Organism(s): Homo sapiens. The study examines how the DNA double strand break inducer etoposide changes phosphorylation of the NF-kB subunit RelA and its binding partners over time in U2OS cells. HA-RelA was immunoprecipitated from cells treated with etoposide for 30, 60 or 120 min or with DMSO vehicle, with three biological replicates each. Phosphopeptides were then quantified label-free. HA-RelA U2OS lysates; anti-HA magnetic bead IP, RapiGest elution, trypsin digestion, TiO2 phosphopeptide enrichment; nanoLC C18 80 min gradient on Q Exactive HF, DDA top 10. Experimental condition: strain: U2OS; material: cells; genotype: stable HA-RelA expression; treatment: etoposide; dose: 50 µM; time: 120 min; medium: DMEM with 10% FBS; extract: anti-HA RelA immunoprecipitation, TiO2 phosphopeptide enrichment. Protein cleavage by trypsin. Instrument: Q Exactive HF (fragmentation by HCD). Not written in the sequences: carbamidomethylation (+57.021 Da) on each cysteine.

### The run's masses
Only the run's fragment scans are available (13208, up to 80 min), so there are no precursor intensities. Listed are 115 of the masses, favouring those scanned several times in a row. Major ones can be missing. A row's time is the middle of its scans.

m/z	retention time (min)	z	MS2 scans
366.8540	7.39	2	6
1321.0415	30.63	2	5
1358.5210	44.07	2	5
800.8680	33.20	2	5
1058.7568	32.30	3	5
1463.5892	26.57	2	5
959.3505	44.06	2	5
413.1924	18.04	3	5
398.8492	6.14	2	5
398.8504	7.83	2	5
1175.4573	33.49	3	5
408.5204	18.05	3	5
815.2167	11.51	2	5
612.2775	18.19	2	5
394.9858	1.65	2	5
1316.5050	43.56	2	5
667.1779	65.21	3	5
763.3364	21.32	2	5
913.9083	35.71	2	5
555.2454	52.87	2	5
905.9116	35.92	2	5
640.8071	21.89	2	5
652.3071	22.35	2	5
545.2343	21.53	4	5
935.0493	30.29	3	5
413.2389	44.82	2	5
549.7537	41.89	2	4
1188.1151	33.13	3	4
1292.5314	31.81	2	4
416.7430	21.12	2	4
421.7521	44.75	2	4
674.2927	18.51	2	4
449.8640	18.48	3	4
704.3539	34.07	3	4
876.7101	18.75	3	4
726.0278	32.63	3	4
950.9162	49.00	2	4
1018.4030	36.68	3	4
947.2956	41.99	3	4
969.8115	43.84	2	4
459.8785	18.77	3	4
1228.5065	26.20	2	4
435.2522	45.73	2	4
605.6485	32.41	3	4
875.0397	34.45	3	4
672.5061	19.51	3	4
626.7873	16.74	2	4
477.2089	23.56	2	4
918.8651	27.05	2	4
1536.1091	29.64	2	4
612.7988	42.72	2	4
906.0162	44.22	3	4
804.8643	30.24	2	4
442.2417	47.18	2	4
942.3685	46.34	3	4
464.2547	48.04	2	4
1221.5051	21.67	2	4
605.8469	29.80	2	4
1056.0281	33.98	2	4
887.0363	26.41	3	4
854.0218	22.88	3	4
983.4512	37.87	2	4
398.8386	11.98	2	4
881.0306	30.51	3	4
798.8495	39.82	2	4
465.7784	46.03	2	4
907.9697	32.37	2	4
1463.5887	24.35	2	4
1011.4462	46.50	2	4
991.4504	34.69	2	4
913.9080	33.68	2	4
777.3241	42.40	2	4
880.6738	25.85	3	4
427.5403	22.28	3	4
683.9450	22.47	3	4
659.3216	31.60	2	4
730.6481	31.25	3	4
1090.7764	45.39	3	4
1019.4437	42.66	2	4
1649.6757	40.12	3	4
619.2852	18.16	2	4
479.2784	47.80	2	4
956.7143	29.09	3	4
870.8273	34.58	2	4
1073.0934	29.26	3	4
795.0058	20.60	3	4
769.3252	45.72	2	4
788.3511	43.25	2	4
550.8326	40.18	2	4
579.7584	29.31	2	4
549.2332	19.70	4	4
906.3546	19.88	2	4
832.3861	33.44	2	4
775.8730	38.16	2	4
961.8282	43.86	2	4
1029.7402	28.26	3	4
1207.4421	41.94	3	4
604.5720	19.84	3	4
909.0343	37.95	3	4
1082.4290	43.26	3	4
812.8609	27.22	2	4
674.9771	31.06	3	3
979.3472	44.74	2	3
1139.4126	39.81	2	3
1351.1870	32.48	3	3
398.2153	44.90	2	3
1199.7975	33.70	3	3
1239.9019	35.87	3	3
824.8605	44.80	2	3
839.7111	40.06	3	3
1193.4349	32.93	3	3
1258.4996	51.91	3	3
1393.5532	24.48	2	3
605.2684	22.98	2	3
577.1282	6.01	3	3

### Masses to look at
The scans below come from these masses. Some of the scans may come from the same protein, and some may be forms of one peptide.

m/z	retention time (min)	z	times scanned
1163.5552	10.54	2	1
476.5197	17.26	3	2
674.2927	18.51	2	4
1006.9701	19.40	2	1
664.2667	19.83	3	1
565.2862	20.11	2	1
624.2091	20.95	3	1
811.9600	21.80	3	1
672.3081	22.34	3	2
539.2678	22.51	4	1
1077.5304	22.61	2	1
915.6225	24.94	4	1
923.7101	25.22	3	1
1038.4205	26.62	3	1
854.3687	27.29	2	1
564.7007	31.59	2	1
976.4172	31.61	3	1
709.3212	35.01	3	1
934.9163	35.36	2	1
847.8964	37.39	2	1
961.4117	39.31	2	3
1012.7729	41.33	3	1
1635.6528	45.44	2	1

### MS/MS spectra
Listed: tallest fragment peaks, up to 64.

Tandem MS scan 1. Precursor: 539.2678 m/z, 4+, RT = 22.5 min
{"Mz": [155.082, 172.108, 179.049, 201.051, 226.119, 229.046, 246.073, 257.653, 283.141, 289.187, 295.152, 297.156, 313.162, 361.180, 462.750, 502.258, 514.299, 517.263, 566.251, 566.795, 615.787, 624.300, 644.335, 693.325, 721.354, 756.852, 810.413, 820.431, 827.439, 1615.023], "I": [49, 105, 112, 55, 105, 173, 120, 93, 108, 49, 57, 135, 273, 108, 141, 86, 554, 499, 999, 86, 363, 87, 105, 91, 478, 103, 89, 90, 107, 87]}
Call: RSS[Phospho]PSARPPDVPGQQPQAAK
Conf.: 65%
Also possible: RS[Phospho]SPSARPPDVPGQQPQAAK (confidence 15%)
The doubt is over which residue is modified.
Protein: E3 ubiquitin-protein ligase ZFP91 (ZFP91, Q96JP5)
Assigned peaks under the best match: 155.082 is internal PG | 226.119 is internal QP | 257.653 is y(5)^2+ | 283.141 is internal PGQ | 289.187 is y(3) | 297.156 is internal PQA | 313.162 is b(3)-98 | 462.750 is y(9)^2+ | 514.299 is y(5) | 517.263 is b(10)-98^2+ | 566.251 is b(10)^2+ | 566.795 is b(11)-98^2+ | 615.787 is b(11)^2+ | 756.852 is b(14)^2+ | 810.413 is y(8)-17 | 827.439 is y(8)

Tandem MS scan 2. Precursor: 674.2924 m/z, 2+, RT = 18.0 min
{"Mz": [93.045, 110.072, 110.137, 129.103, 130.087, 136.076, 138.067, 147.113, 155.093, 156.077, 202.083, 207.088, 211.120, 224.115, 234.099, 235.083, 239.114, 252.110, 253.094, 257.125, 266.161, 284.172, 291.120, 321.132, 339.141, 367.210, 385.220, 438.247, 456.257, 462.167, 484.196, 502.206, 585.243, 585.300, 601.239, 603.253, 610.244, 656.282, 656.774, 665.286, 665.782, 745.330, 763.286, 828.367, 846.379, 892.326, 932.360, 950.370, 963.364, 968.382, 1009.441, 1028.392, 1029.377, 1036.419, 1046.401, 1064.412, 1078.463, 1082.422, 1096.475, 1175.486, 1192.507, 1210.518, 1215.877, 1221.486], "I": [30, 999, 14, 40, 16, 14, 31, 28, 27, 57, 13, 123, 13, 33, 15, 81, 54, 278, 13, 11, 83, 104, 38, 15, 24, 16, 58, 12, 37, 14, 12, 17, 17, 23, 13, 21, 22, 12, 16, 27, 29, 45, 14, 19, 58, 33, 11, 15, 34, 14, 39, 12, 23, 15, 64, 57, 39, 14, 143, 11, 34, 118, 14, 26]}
Call: HNSYTCEATHK
Conf.: 99%
Also possible: -
Assigned peaks: 110.072 is Imm-H | 129.103 is y(1)-18 | 130.087 is y(1)-17 | 136.076 is Imm-Y | 147.113 is y(1) | 202.083 is internal NS | 211.120 is internal TH-28 | 224.115 is a(2) | 234.099 is b(2)-18 | 235.083 is b(2)-17 | 239.114 is internal TH | 252.110 is b(2) | 266.161 is y(2)-18 | 284.172 is y(2) | 321.132 is b(3)-18 | 339.141 is b(3) | 367.210 is y(3)-18 | 385.220 is y(3) | 438.247 is y(4)-18 | 456.257 is y(4) | 462.167 is internal TCEA | 484.196 is b(4)-18 | 502.206 is b(4) | 585.243 is b(5)-18 | 585.300 is y(5) | 601.239 is b(10)^2+ | 603.253 is b(5) | 665.286 is p-18^2+ | 665.782 is p-17^2+ | 745.330 is y(6) | 763.286 is b(6) | 828.367 is y(7)-18 | 846.379 is y(7) | 892.326 is b(7) | 963.364 is b(8) | 1009.441 is y(8) | 1036.419 is a(9) | 1046.401 is b(9)-18 | 1064.412 is b(9) | 1078.463 is y(9)-18 | 1096.475 is y(9) | 1192.507 is y(10)-18 | 1210.518 is y(10)

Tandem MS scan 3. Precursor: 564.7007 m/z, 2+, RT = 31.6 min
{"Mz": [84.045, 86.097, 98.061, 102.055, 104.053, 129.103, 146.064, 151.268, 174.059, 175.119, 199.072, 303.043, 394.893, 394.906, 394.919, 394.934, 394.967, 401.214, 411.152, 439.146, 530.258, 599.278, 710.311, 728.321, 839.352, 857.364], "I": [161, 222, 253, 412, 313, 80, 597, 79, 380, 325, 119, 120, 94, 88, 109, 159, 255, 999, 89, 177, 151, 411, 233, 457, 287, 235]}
Call: [Acetyl]-MEES[Phospho]EPER
Conf.: 98%
Also possible: -
Protein: Probable ATP-dependent RNA helicase DDX41 (DDX41, Q9UJV9)
Assigned peaks: 84.045 is Imm-E-18 | 102.055 is Imm-E | 104.053 is Imm-M | 146.064 is a(1) | 174.059 is b(1) | 175.119 is y(1) | 401.214 is y(3) | 530.258 is y(4) | 599.278 is y(5)-98 | 728.321 is y(6)-98 | 857.364 is y(7)-98

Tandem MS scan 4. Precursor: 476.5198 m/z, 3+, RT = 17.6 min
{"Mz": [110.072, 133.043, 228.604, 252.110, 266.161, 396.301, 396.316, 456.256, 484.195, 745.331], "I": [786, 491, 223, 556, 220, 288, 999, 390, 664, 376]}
Compared with scan 2, the neutral mass is about 79.97 Da heavier. Shared peaks include that scan's b(2), y(4) and y(6).
Call: HNS[Phospho]YTCEATHK
Conf.: 85%
Also possible: -
Assigned peaks: 110.072 is Imm-H | 133.043 is Imm-C(cam) | 252.110 is b(2) | 266.161 is y(2)-18 | 456.256 is y(4) | 484.195 is b(4)-98 | 745.331 is y(6)

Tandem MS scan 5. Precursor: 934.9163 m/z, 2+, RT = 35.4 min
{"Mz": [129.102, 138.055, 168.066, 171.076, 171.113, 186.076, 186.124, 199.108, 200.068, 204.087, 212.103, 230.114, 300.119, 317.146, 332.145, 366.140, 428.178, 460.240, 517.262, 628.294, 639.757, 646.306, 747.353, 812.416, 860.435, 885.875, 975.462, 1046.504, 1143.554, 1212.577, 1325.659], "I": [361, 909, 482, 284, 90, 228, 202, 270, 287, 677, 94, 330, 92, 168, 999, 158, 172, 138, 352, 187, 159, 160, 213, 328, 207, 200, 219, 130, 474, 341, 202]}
Call: ESTQLS[Phospho]PADLTEGKPTD
Conf.: 99%
Also possible: -
Protein: RNA cytosine C(5)-methyltransferase NSUN2 (NSUN2, Q08J23)
Assigned peaks: 171.113 is internal PT-28 | 186.124 is internal GK | 199.108 is internal PT | 212.103 is internal TQ-18 | 230.114 is internal TQ | 300.119 is b(3)-18 | 317.146 is internal STQ | 332.145 is y(3) | 428.178 is b(4)-18 | 460.240 is y(4) | 517.262 is y(5) | 628.294 is b(6)-98 | 646.306 is y(6) | 747.353 is y(7) | 860.435 is y(8) | 975.462 is y(9) | 1046.504 is y(10) | 1143.554 is y(11) | 1212.577 is y(12)-98 | 1325.659 is y(13)-98

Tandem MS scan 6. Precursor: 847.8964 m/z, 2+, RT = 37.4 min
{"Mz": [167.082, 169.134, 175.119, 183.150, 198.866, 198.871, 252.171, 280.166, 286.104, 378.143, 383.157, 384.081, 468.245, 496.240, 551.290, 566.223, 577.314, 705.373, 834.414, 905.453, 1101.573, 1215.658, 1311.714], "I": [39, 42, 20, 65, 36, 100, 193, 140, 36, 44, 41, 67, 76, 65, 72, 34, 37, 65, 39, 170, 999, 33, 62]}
Call: SES[Phospho]PIPVAEQGTLMR
Conf.: 70%
Also possible: S[Phospho]ESPIPVAEQGTLMR (confidence 30%)
The doubt is over which residue is modified.
Protein: Zinc finger BED domain-containing protein 6 (ZBED6, P86452)
Assigned peaks under the best match: 175.119 is y(1) | 286.104 is b(3)-98 | 378.143 is internal S[Phospho]PI | 383.157 is b(4)-98 | 384.081 is b(3) | 496.240 is b(5)-98 | 551.290 is y(10)^2+ | 577.314 is y(5) | 705.373 is y(6) | 834.414 is y(7) | 905.453 is y(8) | 1101.573 is y(10) | 1311.714 is y(12)

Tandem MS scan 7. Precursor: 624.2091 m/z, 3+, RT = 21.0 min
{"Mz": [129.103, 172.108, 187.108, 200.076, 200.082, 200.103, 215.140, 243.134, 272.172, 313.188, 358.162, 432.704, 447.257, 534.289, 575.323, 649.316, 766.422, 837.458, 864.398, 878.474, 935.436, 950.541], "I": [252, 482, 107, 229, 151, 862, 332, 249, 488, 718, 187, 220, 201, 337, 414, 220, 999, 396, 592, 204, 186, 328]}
Call: not identified

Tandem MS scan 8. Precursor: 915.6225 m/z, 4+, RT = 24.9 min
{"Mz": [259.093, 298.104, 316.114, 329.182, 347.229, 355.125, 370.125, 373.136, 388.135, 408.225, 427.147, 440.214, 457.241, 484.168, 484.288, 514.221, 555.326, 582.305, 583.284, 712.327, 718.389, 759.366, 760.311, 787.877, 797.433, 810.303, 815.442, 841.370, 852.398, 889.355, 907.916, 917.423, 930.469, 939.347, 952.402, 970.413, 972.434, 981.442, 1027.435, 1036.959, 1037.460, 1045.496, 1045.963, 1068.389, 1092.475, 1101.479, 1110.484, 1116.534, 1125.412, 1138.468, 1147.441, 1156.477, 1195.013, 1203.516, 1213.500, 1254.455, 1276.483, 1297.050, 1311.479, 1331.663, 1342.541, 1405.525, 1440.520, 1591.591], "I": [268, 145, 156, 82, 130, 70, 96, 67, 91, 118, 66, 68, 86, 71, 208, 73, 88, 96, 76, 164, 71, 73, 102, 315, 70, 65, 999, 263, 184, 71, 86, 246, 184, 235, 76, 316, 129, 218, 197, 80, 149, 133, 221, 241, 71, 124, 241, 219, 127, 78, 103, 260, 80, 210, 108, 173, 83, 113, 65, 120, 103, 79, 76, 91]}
Call: KAEQGS[Phospho]EEEGEGEEEEEEGGESKADDPYAHLSK
Conf.: 99%
Also possible: -
Protein: ATP-binding cassette sub-family F member 1 (ABCF1, Q8NE71)
Assigned peaks: 259.093 is internal EE | 298.104 is internal EEG-18 | 316.114 is internal EEG | 329.182 is b(3) | 347.229 is y(3) | 370.125 is internal EEE-18 | 373.136 is internal EGEG | 388.135 is internal EEE | 408.225 is y(7)^2+ | 440.214 is b(4)-17 | 457.241 is b(4) | 484.288 is y(4) | 514.221 is b(10)-98^2+ | 555.326 is y(5) | 582.305 is internal PYAHL | 583.284 is b(6)-98 | 712.327 is b(7)-98 | 718.389 is y(6) | 759.366 is y(14)^2+ | 787.877 is y(15)^2+ | 797.433 is y(7)-18 | 810.303 is b(7) | 815.442 is y(7) | 841.370 is b(8)-98 | 852.398 is y(16)^2+ | 907.916 is y(17)-18^2+ | 930.469 is y(8) | 939.347 is b(8) | 970.413 is b(9)-98 | 972.434 is y(18)-18^2+ | 981.442 is y(18)^2+ | 1027.435 is b(10)-98 | 1036.959 is y(19)-18^2+ | 1037.460 is y(19)-18^2+ isotope | 1045.496 is y(9) | 1045.963 is y(19)^2+ | 1068.389 is b(9) | 1101.479 is y(20)-18^2+ | 1110.484 is y(20)^2+ | 1116.534 is y(10) | 1125.412 is b(10) | 1156.477 is b(11)-98 | 1195.013 is y(22)-17^2+ | 1203.516 is y(22)^2+ | 1213.500 is b(12)-98 | 1254.455 is b(11) | 1311.479 is b(12) | 1331.663 is y(12) | 1342.541 is b(13)-98 | 1440.520 is b(13)

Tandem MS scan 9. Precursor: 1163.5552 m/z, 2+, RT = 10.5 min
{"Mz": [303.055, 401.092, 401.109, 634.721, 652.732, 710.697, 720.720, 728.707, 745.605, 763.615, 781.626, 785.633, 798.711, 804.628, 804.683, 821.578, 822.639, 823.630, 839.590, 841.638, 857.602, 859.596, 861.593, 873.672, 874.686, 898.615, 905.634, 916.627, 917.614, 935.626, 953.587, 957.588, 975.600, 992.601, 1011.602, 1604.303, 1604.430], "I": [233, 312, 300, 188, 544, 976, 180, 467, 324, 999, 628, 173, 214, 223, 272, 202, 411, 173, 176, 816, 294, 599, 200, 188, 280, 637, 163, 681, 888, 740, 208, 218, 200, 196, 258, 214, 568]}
Call: none found

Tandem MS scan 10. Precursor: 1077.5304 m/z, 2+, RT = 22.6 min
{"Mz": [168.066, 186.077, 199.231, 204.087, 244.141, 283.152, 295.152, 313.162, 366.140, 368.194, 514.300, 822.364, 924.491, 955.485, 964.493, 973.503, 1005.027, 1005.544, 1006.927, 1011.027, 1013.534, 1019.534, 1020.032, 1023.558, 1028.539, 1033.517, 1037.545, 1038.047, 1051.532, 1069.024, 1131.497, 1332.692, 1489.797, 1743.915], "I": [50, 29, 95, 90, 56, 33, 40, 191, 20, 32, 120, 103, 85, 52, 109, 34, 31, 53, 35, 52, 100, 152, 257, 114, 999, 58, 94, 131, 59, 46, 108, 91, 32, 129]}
Call: RSS[Phospho]PSARPPDVPGQQPQAAK
Conf.: 90%
Also possible: -
Protein: E3 ubiquitin-protein ligase ZFP91 (ZFP91, Q96JP5)
Assigned peaks: 244.141 is b(2) | 313.162 is b(3)-98 | 368.194 is internal PQAA | 514.300 is y(5) | 822.364 is b(7) | 924.491 is y(9) | 955.485 is b(19)-98^2+ | 1023.558 is y(10) | 1028.539 is p-98^2+ | 1033.517 is b(10)-98 | 1069.024 is p-17^2+ | 1131.497 is b(10) | 1332.692 is y(13) | 1743.915 is y(17)

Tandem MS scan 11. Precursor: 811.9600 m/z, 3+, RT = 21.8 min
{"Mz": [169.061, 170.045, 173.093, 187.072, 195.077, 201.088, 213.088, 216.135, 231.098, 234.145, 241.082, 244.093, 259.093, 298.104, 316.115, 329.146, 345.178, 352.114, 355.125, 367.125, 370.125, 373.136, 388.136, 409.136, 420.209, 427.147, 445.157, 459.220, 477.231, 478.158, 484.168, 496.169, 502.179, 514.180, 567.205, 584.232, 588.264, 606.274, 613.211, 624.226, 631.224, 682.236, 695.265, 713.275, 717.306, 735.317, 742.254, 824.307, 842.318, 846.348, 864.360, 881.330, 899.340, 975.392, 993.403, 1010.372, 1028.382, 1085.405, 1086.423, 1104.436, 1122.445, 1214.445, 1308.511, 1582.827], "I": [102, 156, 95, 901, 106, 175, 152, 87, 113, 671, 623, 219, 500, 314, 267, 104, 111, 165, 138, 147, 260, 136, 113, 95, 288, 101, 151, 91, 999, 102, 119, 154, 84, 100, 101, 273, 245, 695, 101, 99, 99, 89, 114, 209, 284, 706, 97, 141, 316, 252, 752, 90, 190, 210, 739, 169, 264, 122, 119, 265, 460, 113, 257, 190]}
Call: AEQGS[Phospho]EEEGEGEEEEEEGGESK
Conf.: 99%
Also possible: -
Protein: ATP-binding cassette sub-family F member 1 (ABCF1, Q8NE71)
Assigned peaks: 169.061 is internal EG-18 | 173.093 is a(2) | 187.072 is internal EG | 201.088 is b(2) | 216.135 is y(2)-18 | 231.098 is internal EE-28 | 234.145 is y(2) | 241.082 is internal EE-18 | 244.093 is internal GEG | 259.093 is internal EE | 298.104 is internal EEG-18 | 316.115 is internal EEG | 329.146 is b(3) | 345.178 is y(3)-18 | 370.125 is internal EEE-18 | 373.136 is internal EGEG | 388.136 is internal EEE | 420.209 is y(4) | 445.157 is internal EEEG | 459.220 is y(5)-18 | 477.231 is y(5) | 584.232 is b(6)-98 | 588.264 is y(6)-18 | 606.274 is y(6) | 713.275 is b(7)-98 | 717.306 is y(7)-18 | 735.317 is y(7) | 842.318 is b(8)-98 | 846.348 is y(8)-18 | 864.360 is y(8) | 899.340 is b(9)-98 | 975.392 is y(9)-18 | 993.403 is y(9) | 1028.382 is b(10)-98 | 1085.405 is b(11)-98 | 1104.436 is y(10)-18 | 1122.445 is y(10) | 1214.445 is b(12)-98 | 1308.511 is y(12)

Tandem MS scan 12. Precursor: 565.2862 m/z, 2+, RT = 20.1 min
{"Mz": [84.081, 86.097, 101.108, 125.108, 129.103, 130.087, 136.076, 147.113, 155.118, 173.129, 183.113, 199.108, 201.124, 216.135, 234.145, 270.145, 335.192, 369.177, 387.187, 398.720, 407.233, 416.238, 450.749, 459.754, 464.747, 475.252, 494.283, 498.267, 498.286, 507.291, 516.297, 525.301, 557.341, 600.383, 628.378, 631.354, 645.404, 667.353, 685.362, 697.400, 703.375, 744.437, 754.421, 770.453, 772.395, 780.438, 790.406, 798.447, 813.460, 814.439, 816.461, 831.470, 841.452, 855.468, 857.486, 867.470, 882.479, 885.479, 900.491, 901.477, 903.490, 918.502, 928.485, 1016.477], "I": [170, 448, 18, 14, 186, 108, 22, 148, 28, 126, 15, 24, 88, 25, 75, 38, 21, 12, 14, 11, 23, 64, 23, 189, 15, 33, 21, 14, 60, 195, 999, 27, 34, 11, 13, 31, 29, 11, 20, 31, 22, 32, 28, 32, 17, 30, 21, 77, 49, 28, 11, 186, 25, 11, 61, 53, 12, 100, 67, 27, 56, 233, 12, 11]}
Call: LSSLRAS[Phospho]TSK
Conf.: 95%
Also possible: -
Protein: Small ribosomal subunit protein eS6 (RPS6, P62753)
Assigned peaks: 84.081 is Imm-K-17 | 86.097 is Imm-L/I | 101.108 is Imm-K | 129.103 is y(1)-18 | 130.087 is y(1)-17 | 147.113 is y(1) | 173.129 is a(2) | 183.113 is b(2)-18 | 201.124 is b(2) | 216.135 is y(2)-18 | 234.145 is y(2) | 270.145 is b(3)-18 | 335.192 is y(3) | 416.238 is y(8)-98^2+ | 459.754 is y(9)-98^2+ | 475.252 is y(5)-98 | 516.297 is p-98^2+ | 557.341 is b(5) | 600.383 is a(6) | 628.378 is b(6) | 631.354 is y(6)-98 | 697.400 is b(7)-98 | 744.437 is y(7)-98 | 798.447 is b(8)-98 | 831.470 is y(8)-98 | 885.479 is b(9)-98 | 918.502 is y(9)-98 | 1016.477 is y(9)

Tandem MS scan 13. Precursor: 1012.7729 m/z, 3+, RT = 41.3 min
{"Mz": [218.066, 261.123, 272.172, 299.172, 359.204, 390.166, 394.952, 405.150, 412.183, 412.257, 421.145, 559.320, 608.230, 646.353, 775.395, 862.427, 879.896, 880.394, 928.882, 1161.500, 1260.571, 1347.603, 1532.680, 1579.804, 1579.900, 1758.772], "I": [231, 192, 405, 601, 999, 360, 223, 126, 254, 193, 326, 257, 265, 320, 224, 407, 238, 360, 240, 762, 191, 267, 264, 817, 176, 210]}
Call: GIQLYDTPYEPEGQSVDS[Phospho]DSESTVSPR
Conf.: 90%
Also possible: -
Protein: SH2 domain-containing adapter protein B (SHB, Q15464)
Assigned peaks: 261.123 is internal PY | 272.172 is y(2) | 299.172 is b(3) | 359.204 is y(3) | 390.166 is internal PYE | 412.183 is internal PEGQ | 412.257 is b(4) | 559.320 is y(5) | 646.353 is y(6) | 775.395 is y(7) | 862.427 is y(8) | 879.896 is y(17)-98^2+ | 880.394 is y(17)-98^2+ isotope | 928.882 is y(17)^2+ | 1161.500 is y(11)-98 | 1260.571 is b(11)-17 | 1347.603 is y(13)-98 | 1532.680 is y(15)-98 | 1758.772 is y(17)-98

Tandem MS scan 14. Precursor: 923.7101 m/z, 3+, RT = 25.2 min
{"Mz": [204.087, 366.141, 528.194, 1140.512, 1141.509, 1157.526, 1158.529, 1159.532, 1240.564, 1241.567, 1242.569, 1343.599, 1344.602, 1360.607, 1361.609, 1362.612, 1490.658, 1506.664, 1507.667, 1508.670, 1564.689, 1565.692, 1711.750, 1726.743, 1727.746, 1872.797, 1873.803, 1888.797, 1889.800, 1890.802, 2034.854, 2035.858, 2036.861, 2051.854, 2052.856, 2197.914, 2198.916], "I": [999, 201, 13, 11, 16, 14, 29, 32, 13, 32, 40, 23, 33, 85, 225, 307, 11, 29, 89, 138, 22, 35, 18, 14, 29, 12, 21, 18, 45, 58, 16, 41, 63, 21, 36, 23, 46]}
Call: none found

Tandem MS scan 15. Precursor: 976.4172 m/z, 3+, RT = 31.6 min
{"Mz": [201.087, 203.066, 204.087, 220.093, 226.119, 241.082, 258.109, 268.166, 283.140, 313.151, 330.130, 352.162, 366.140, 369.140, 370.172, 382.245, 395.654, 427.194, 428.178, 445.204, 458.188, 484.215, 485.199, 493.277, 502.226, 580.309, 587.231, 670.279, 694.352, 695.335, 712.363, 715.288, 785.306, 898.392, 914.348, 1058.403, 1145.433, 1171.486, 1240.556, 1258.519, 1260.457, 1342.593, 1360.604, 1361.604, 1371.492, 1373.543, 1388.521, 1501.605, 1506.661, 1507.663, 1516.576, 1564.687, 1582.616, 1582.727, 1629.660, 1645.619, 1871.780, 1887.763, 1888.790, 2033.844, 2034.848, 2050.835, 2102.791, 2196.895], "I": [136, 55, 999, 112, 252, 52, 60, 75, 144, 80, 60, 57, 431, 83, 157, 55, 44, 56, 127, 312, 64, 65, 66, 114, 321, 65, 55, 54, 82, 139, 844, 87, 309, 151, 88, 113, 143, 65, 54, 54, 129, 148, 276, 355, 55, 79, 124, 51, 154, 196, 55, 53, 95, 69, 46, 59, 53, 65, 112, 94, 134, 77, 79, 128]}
Call: GAAEEEQQDSGSEPRGDEDDIPLGPQSN
Conf.: 90%
Also possible: -
Protein: Probable ATP-dependent RNA helicase DDX41 (DDX41, Q9UJV9)
Assigned peaks: 203.066 is y(2)-17 | 220.093 is y(2) | 268.166 is internal PLG | 283.140 is internal GPQ | 313.151 is internal PQS | 330.130 is internal AEE | 370.172 is internal GPQS | 427.194 is y(4)-18 | 428.178 is y(4)-17 | 445.204 is y(4) | 458.188 is b(5) | 484.215 is y(5)-18 | 485.199 is y(5)-17 | 493.277 is internal PLGPQ | 502.226 is y(5) | 580.309 is internal PLGPQS | 587.231 is b(6) | 670.279 is internal PRGDED | 694.352 is y(7)-18 | 695.335 is y(7)-17 | 712.363 is y(7) | 715.288 is b(7) | 2102.791 is b(20)

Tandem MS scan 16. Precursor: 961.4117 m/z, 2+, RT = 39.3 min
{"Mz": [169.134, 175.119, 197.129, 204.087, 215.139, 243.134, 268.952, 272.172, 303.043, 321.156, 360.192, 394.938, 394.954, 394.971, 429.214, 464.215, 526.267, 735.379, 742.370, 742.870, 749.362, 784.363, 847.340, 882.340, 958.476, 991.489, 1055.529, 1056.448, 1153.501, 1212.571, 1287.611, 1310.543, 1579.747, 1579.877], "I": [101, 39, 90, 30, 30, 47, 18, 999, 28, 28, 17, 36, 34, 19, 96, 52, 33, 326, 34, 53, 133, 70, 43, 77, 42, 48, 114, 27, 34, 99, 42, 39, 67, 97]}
Call: LEPVYS[Phospho]PPGS[Phospho]PPPGDPR
Conf.: 75%
Also possible: LEPVY[Phospho]SPPGS[Phospho]PPPGDPR (confidence 15%)
The doubt is over which residue is modified.
Protein: Ribosomal protein S6 kinase alpha-4 (RPS6KA4, O75676)
Assigned peaks under the best match: 169.134 is internal PV-28 | 175.119 is y(1) | 197.129 is internal PV | 215.139 is a(2) | 243.134 is b(2) | 272.172 is y(2) | 360.192 is internal PVY | 464.215 is internal PPPGD | 735.379 is y(7) | 958.476 is y(10)-98 | 1055.529 is y(11)-98 | 1056.448 is y(10) | 1153.501 is y(11)

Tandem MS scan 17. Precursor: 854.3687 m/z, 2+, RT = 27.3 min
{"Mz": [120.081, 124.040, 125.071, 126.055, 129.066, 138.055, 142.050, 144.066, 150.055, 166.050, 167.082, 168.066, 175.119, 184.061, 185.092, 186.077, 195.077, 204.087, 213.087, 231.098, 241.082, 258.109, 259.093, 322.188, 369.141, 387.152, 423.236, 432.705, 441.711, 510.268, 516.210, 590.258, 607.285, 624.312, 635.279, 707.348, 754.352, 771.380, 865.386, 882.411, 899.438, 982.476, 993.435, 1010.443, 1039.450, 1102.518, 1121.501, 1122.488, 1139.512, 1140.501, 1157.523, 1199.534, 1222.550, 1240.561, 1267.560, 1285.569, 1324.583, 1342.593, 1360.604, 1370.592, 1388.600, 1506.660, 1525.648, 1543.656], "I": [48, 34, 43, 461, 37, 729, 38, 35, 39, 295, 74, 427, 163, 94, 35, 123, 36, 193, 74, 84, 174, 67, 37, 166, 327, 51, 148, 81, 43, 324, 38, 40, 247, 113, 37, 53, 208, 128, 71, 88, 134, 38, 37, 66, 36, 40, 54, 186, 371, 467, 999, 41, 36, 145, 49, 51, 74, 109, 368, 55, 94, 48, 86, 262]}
Call: none found

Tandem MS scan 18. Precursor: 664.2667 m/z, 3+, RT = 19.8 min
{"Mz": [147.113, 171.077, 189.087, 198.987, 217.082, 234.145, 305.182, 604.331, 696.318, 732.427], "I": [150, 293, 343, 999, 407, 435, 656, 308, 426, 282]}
Call: TDDTS[Phospho]GEDNDEKEAVASK
Conf.: 45%
Also possible: TDDT[Phospho]SGEDNDEKEAVASK (confidence 40%); T[Phospho]DDTSGEDNDEKEAVASK (confidence 5%)
The doubt is over which residue is modified.
Protein: Nuclear receptor corepressor 2 (NCOR2, Q9Y618)
Assigned peaks under the best match: 147.113 is y(1) | 189.087 is a(2) | 217.082 is b(2) | 234.145 is y(2) | 305.182 is y(3) | 604.331 is y(6) | 696.318 is y(13)^2+ | 732.427 is y(7)

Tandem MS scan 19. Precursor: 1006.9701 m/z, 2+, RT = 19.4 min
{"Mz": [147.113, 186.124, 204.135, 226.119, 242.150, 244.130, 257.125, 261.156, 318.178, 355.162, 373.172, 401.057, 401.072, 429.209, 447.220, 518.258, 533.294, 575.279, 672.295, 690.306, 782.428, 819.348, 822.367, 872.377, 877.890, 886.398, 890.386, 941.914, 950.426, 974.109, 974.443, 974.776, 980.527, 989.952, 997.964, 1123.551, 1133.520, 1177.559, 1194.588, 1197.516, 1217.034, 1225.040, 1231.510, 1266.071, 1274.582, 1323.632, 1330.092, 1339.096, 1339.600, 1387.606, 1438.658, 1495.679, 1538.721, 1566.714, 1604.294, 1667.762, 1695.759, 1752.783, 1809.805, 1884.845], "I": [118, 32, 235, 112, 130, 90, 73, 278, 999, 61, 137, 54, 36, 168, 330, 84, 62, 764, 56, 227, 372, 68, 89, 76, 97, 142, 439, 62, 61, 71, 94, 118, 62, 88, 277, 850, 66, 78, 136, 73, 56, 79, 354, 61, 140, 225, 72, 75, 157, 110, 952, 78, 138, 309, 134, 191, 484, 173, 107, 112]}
Call: LQQQQRPEDAEDGAEGGGK
Conf.: 99%
Also possible: -
Protein: RNA cytosine C(5)-methyltransferase NSUN2 (NSUN2, Q08J23)
Assigned peaks: 147.113 is y(1) | 186.124 is y(2)-18 | 204.135 is y(2) | 242.150 is b(2) | 244.130 is y(3)-17 | 257.125 is internal QQ | 261.156 is y(3) | 318.178 is y(4) | 429.209 is y(5)-18 | 447.220 is y(5) | 518.258 is y(6) | 575.279 is y(7) | 672.295 is y(8)-18 | 690.306 is y(8) | 782.428 is b(6) | 819.348 is y(9) | 822.367 is y(16)^2+ | 872.377 is y(10)-18 | 877.890 is y(17)-17^2+ | 886.398 is y(17)^2+ | 890.386 is y(10) | 941.914 is y(18)-17^2+ | 950.426 is y(18)^2+ | 997.964 is p-18^2+ | 1123.551 is b(9) | 1177.559 is b(10)-17 | 1194.588 is b(10) | 1231.510 is y(13) | 1323.632 is b(11) | 1387.606 is y(14) | 1438.658 is b(12) | 1495.679 is b(13) | 1538.721 is a(14) | 1566.714 is b(14) | 1667.762 is a(15) | 1695.759 is b(15) | 1752.783 is b(16) | 1809.805 is b(17)

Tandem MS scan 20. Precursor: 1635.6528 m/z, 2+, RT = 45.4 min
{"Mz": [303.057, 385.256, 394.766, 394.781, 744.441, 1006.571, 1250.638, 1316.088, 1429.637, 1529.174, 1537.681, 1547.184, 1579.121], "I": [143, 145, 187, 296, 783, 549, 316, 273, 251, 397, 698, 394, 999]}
Call: TDEVPAGGS[Phospho]RS[Phospho]EAEDEDDEDYVPYVPLR
Conf.: 25%
Also possible: T[Phospho]DEVPAGGSRS[Phospho]EAEDEDDEDYVPYVPLR (confidence 15%); T[Phospho]DEVPAGGS[Phospho]RSEAEDEDDEDYVPYVPLR (confidence 15%)
The doubt is over which residue is modified.
Protein: Probable ATP-dependent RNA helicase DDX41 (DDX41, Q9UJV9), if the peptide is right
Assigned peaks under the best match: 385.256 is y(3) | 744.441 is y(6) | 1006.571 is y(8) | 1250.638 is y(10)

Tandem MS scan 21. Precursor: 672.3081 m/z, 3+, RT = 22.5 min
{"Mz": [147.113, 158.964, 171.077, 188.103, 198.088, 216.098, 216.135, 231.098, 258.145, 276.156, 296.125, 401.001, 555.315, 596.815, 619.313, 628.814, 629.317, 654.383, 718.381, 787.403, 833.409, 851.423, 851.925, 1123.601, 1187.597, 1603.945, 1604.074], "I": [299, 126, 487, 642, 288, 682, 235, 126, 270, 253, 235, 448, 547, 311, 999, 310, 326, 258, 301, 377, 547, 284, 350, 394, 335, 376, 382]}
Call: NTETSKS[Phospho]PEKDVPM[Oxidation]VEK
Conf.: 95%
Also possible: -
Protein: Isoform 2 of AP-3 complex subunit delta-1 (AP3D1, O14617-2) (or a close relative)
Assigned peaks: 147.113 is y(1) | 188.103 is a(2) | 198.088 is b(2)-18 | 216.098 is b(2) | 216.135 is internal SK | 231.098 is internal TE | 258.145 is y(2)-18 | 276.156 is y(2) | 555.315 is y(5)-64 | 619.313 is y(5) | 628.814 is y(11)-98^2+ | 629.317 is y(11)-98^2+ isotope | 654.383 is y(6)-64 | 718.381 is y(6) | 833.409 is y(7) | 851.423 is y(15)-98^2+ | 851.925 is y(15)-98^2+ isotope | 1123.601 is y(10)-64 | 1187.597 is y(10)

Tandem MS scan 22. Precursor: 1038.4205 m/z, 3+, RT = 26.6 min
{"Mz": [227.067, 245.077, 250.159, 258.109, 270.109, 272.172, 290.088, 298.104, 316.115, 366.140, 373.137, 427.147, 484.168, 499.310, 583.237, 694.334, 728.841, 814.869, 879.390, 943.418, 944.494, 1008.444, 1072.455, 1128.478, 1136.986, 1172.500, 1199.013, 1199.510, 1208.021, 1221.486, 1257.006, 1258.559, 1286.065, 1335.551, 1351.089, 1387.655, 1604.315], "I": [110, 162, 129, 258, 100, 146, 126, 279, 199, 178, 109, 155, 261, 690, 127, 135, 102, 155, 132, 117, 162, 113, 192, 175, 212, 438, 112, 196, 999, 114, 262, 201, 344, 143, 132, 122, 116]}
Call: EDAEGVAAEEEQEGDS[Phospho]GEQETGATDARPR
Conf.: 98%
Also possible: -
Protein: DnaJ homolog subfamily C member 1 (DNAJC1, Q96KC8)
Assigned peaks: 227.067 is b(2)-18 | 245.077 is b(2) | 250.159 is y(4)^2+ | 258.109 is internal EQ | 272.172 is y(2) | 298.104 is b(3)-18 | 316.115 is b(3) | 373.137 is internal DAEG | 427.147 is b(4)-18 | 484.168 is b(5)-18 | 499.310 is y(4) | 583.237 is b(6)-18 | 694.334 is y(13)^2+ | 728.841 is y(14)-98^2+ | 814.869 is y(16)-98^2+ | 879.390 is y(17)-98^2+ | 943.418 is y(18)-98^2+ | 944.494 is y(9) | 1072.455 is y(20)-98^2+ | 1136.986 is y(21)-98^2+ | 1172.500 is y(22)-98^2+ | 1208.021 is y(23)-98^2+ | 1221.486 is y(22)^2+ | 1257.006 is y(23)^2+ | 1286.065 is y(25)-98^2+ | 1387.655 is y(13)

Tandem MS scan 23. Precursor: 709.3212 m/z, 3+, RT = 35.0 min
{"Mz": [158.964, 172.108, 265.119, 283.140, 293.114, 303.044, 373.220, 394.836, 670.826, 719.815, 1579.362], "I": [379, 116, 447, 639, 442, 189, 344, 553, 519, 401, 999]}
Call: EYIPGQPPLSQSSDSS[Phospho]PTR
Conf.: 25%
Also possible: EYIPGQPPLSQSS[Phospho]DSSPTR (confidence 10%); EYIPGQPPLSQS[Phospho]SDSSPTR (confidence 10%); EYIPGQPPLSQSSDS[Phospho]SPTR (confidence 5%)
The doubt is over which residue is modified.
Protein: Bifunctional glutamate/proline--tRNA ligase (EPRS1, P07814), if the peptide is right
Assigned peaks under the best match: 265.119 is a(2) | 283.140 is internal PGQ | 293.114 is b(2) | 373.220 is y(3) | 670.826 is y(13)-98^2+ | 719.815 is y(13)^2+

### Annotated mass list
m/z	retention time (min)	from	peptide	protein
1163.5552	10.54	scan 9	unlabelled	-
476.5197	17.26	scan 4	HNS[Phospho]YTCEATHK	-
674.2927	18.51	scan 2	HNSYTCEATHK	-
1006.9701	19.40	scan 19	LQQQQRPEDAEDGAEGGGK	NSUN2
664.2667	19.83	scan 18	TDDTS[Phospho]GEDNDEKEAVASK (site uncertain)	NCOR2
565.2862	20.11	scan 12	LSSLRAS[Phospho]TSK	RPS6
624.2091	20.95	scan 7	unlabelled	-
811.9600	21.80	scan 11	AEQGS[Phospho]EEEGEGEEEEEEGGESK	ABCF1
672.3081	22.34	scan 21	NTETSKS[Phospho]PEKDVPM[Oxidation]VEK	AP3D1 (or a close relative)
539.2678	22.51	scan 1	RSS[Phospho]PSARPPDVPGQQPQAAK (site uncertain)	ZFP91
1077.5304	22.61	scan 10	RSS[Phospho]PSARPPDVPGQQPQAAK	ZFP91
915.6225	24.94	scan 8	KAEQGS[Phospho]EEEGEGEEEEEEGGESKADDPYAHLSK	ABCF1
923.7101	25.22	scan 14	unlabelled	-
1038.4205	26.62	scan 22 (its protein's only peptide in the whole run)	EDAEGVAAEEEQEGDS[Phospho]GEQETGATDARPR	DNAJC1 (rests on one peptide)
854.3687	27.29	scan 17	unlabelled	-
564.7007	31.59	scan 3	[Acetyl]-MEES[Phospho]EPER	DDX41
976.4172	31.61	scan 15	GAAEEEQQDSGSEPRGDEDDIPLGPQSN	DDX41
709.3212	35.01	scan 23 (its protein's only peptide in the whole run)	EYIPGQPPLSQSSDSS[Phospho]PTR (only a guess)	EPRS1, if the peptide is right (rests on one peptide)
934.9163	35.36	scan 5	ESTQLS[Phospho]PADLTEGKPTD	NSUN2
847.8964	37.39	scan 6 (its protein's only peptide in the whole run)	SES[Phospho]PIPVAEQGTLMR (site uncertain)	ZBED6 (rests on one peptide)
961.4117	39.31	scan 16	LEPVYS[Phospho]PPGS[Phospho]PPPGDPR (site uncertain)	RPS6KA4
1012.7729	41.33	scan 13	GIQLYDTPYEPEGQSVDS[Phospho]DSESTVSPR	SHB
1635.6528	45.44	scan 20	TDEVPAGGS[Phospho]RS[Phospho]EAEDEDDEDYVPYVPLR (only a guess)	DDX41, if the peptide is right

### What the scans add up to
- Scans 3 and 15: 2 peptides of Probable ATP-dependent RNA helicase DDX41 (DDX41, Q9UJV9). These scans cover residues 1-8 and 57-84 of its 622 residues. Scan 20 may belong here too.
- Scans 5 and 19: 2 peptides of RNA cytosine C(5)-methyltransferase NSUN2 (NSUN2, Q08J23). These scans cover residues 10-28 and 451-467 of its 767 residues.
- Scans 8 and 11: 2 peptides of ATP-binding cassette sub-family F member 1 (ABCF1, Q8NE71). These scans cover residues 223-255 of its 845 residues.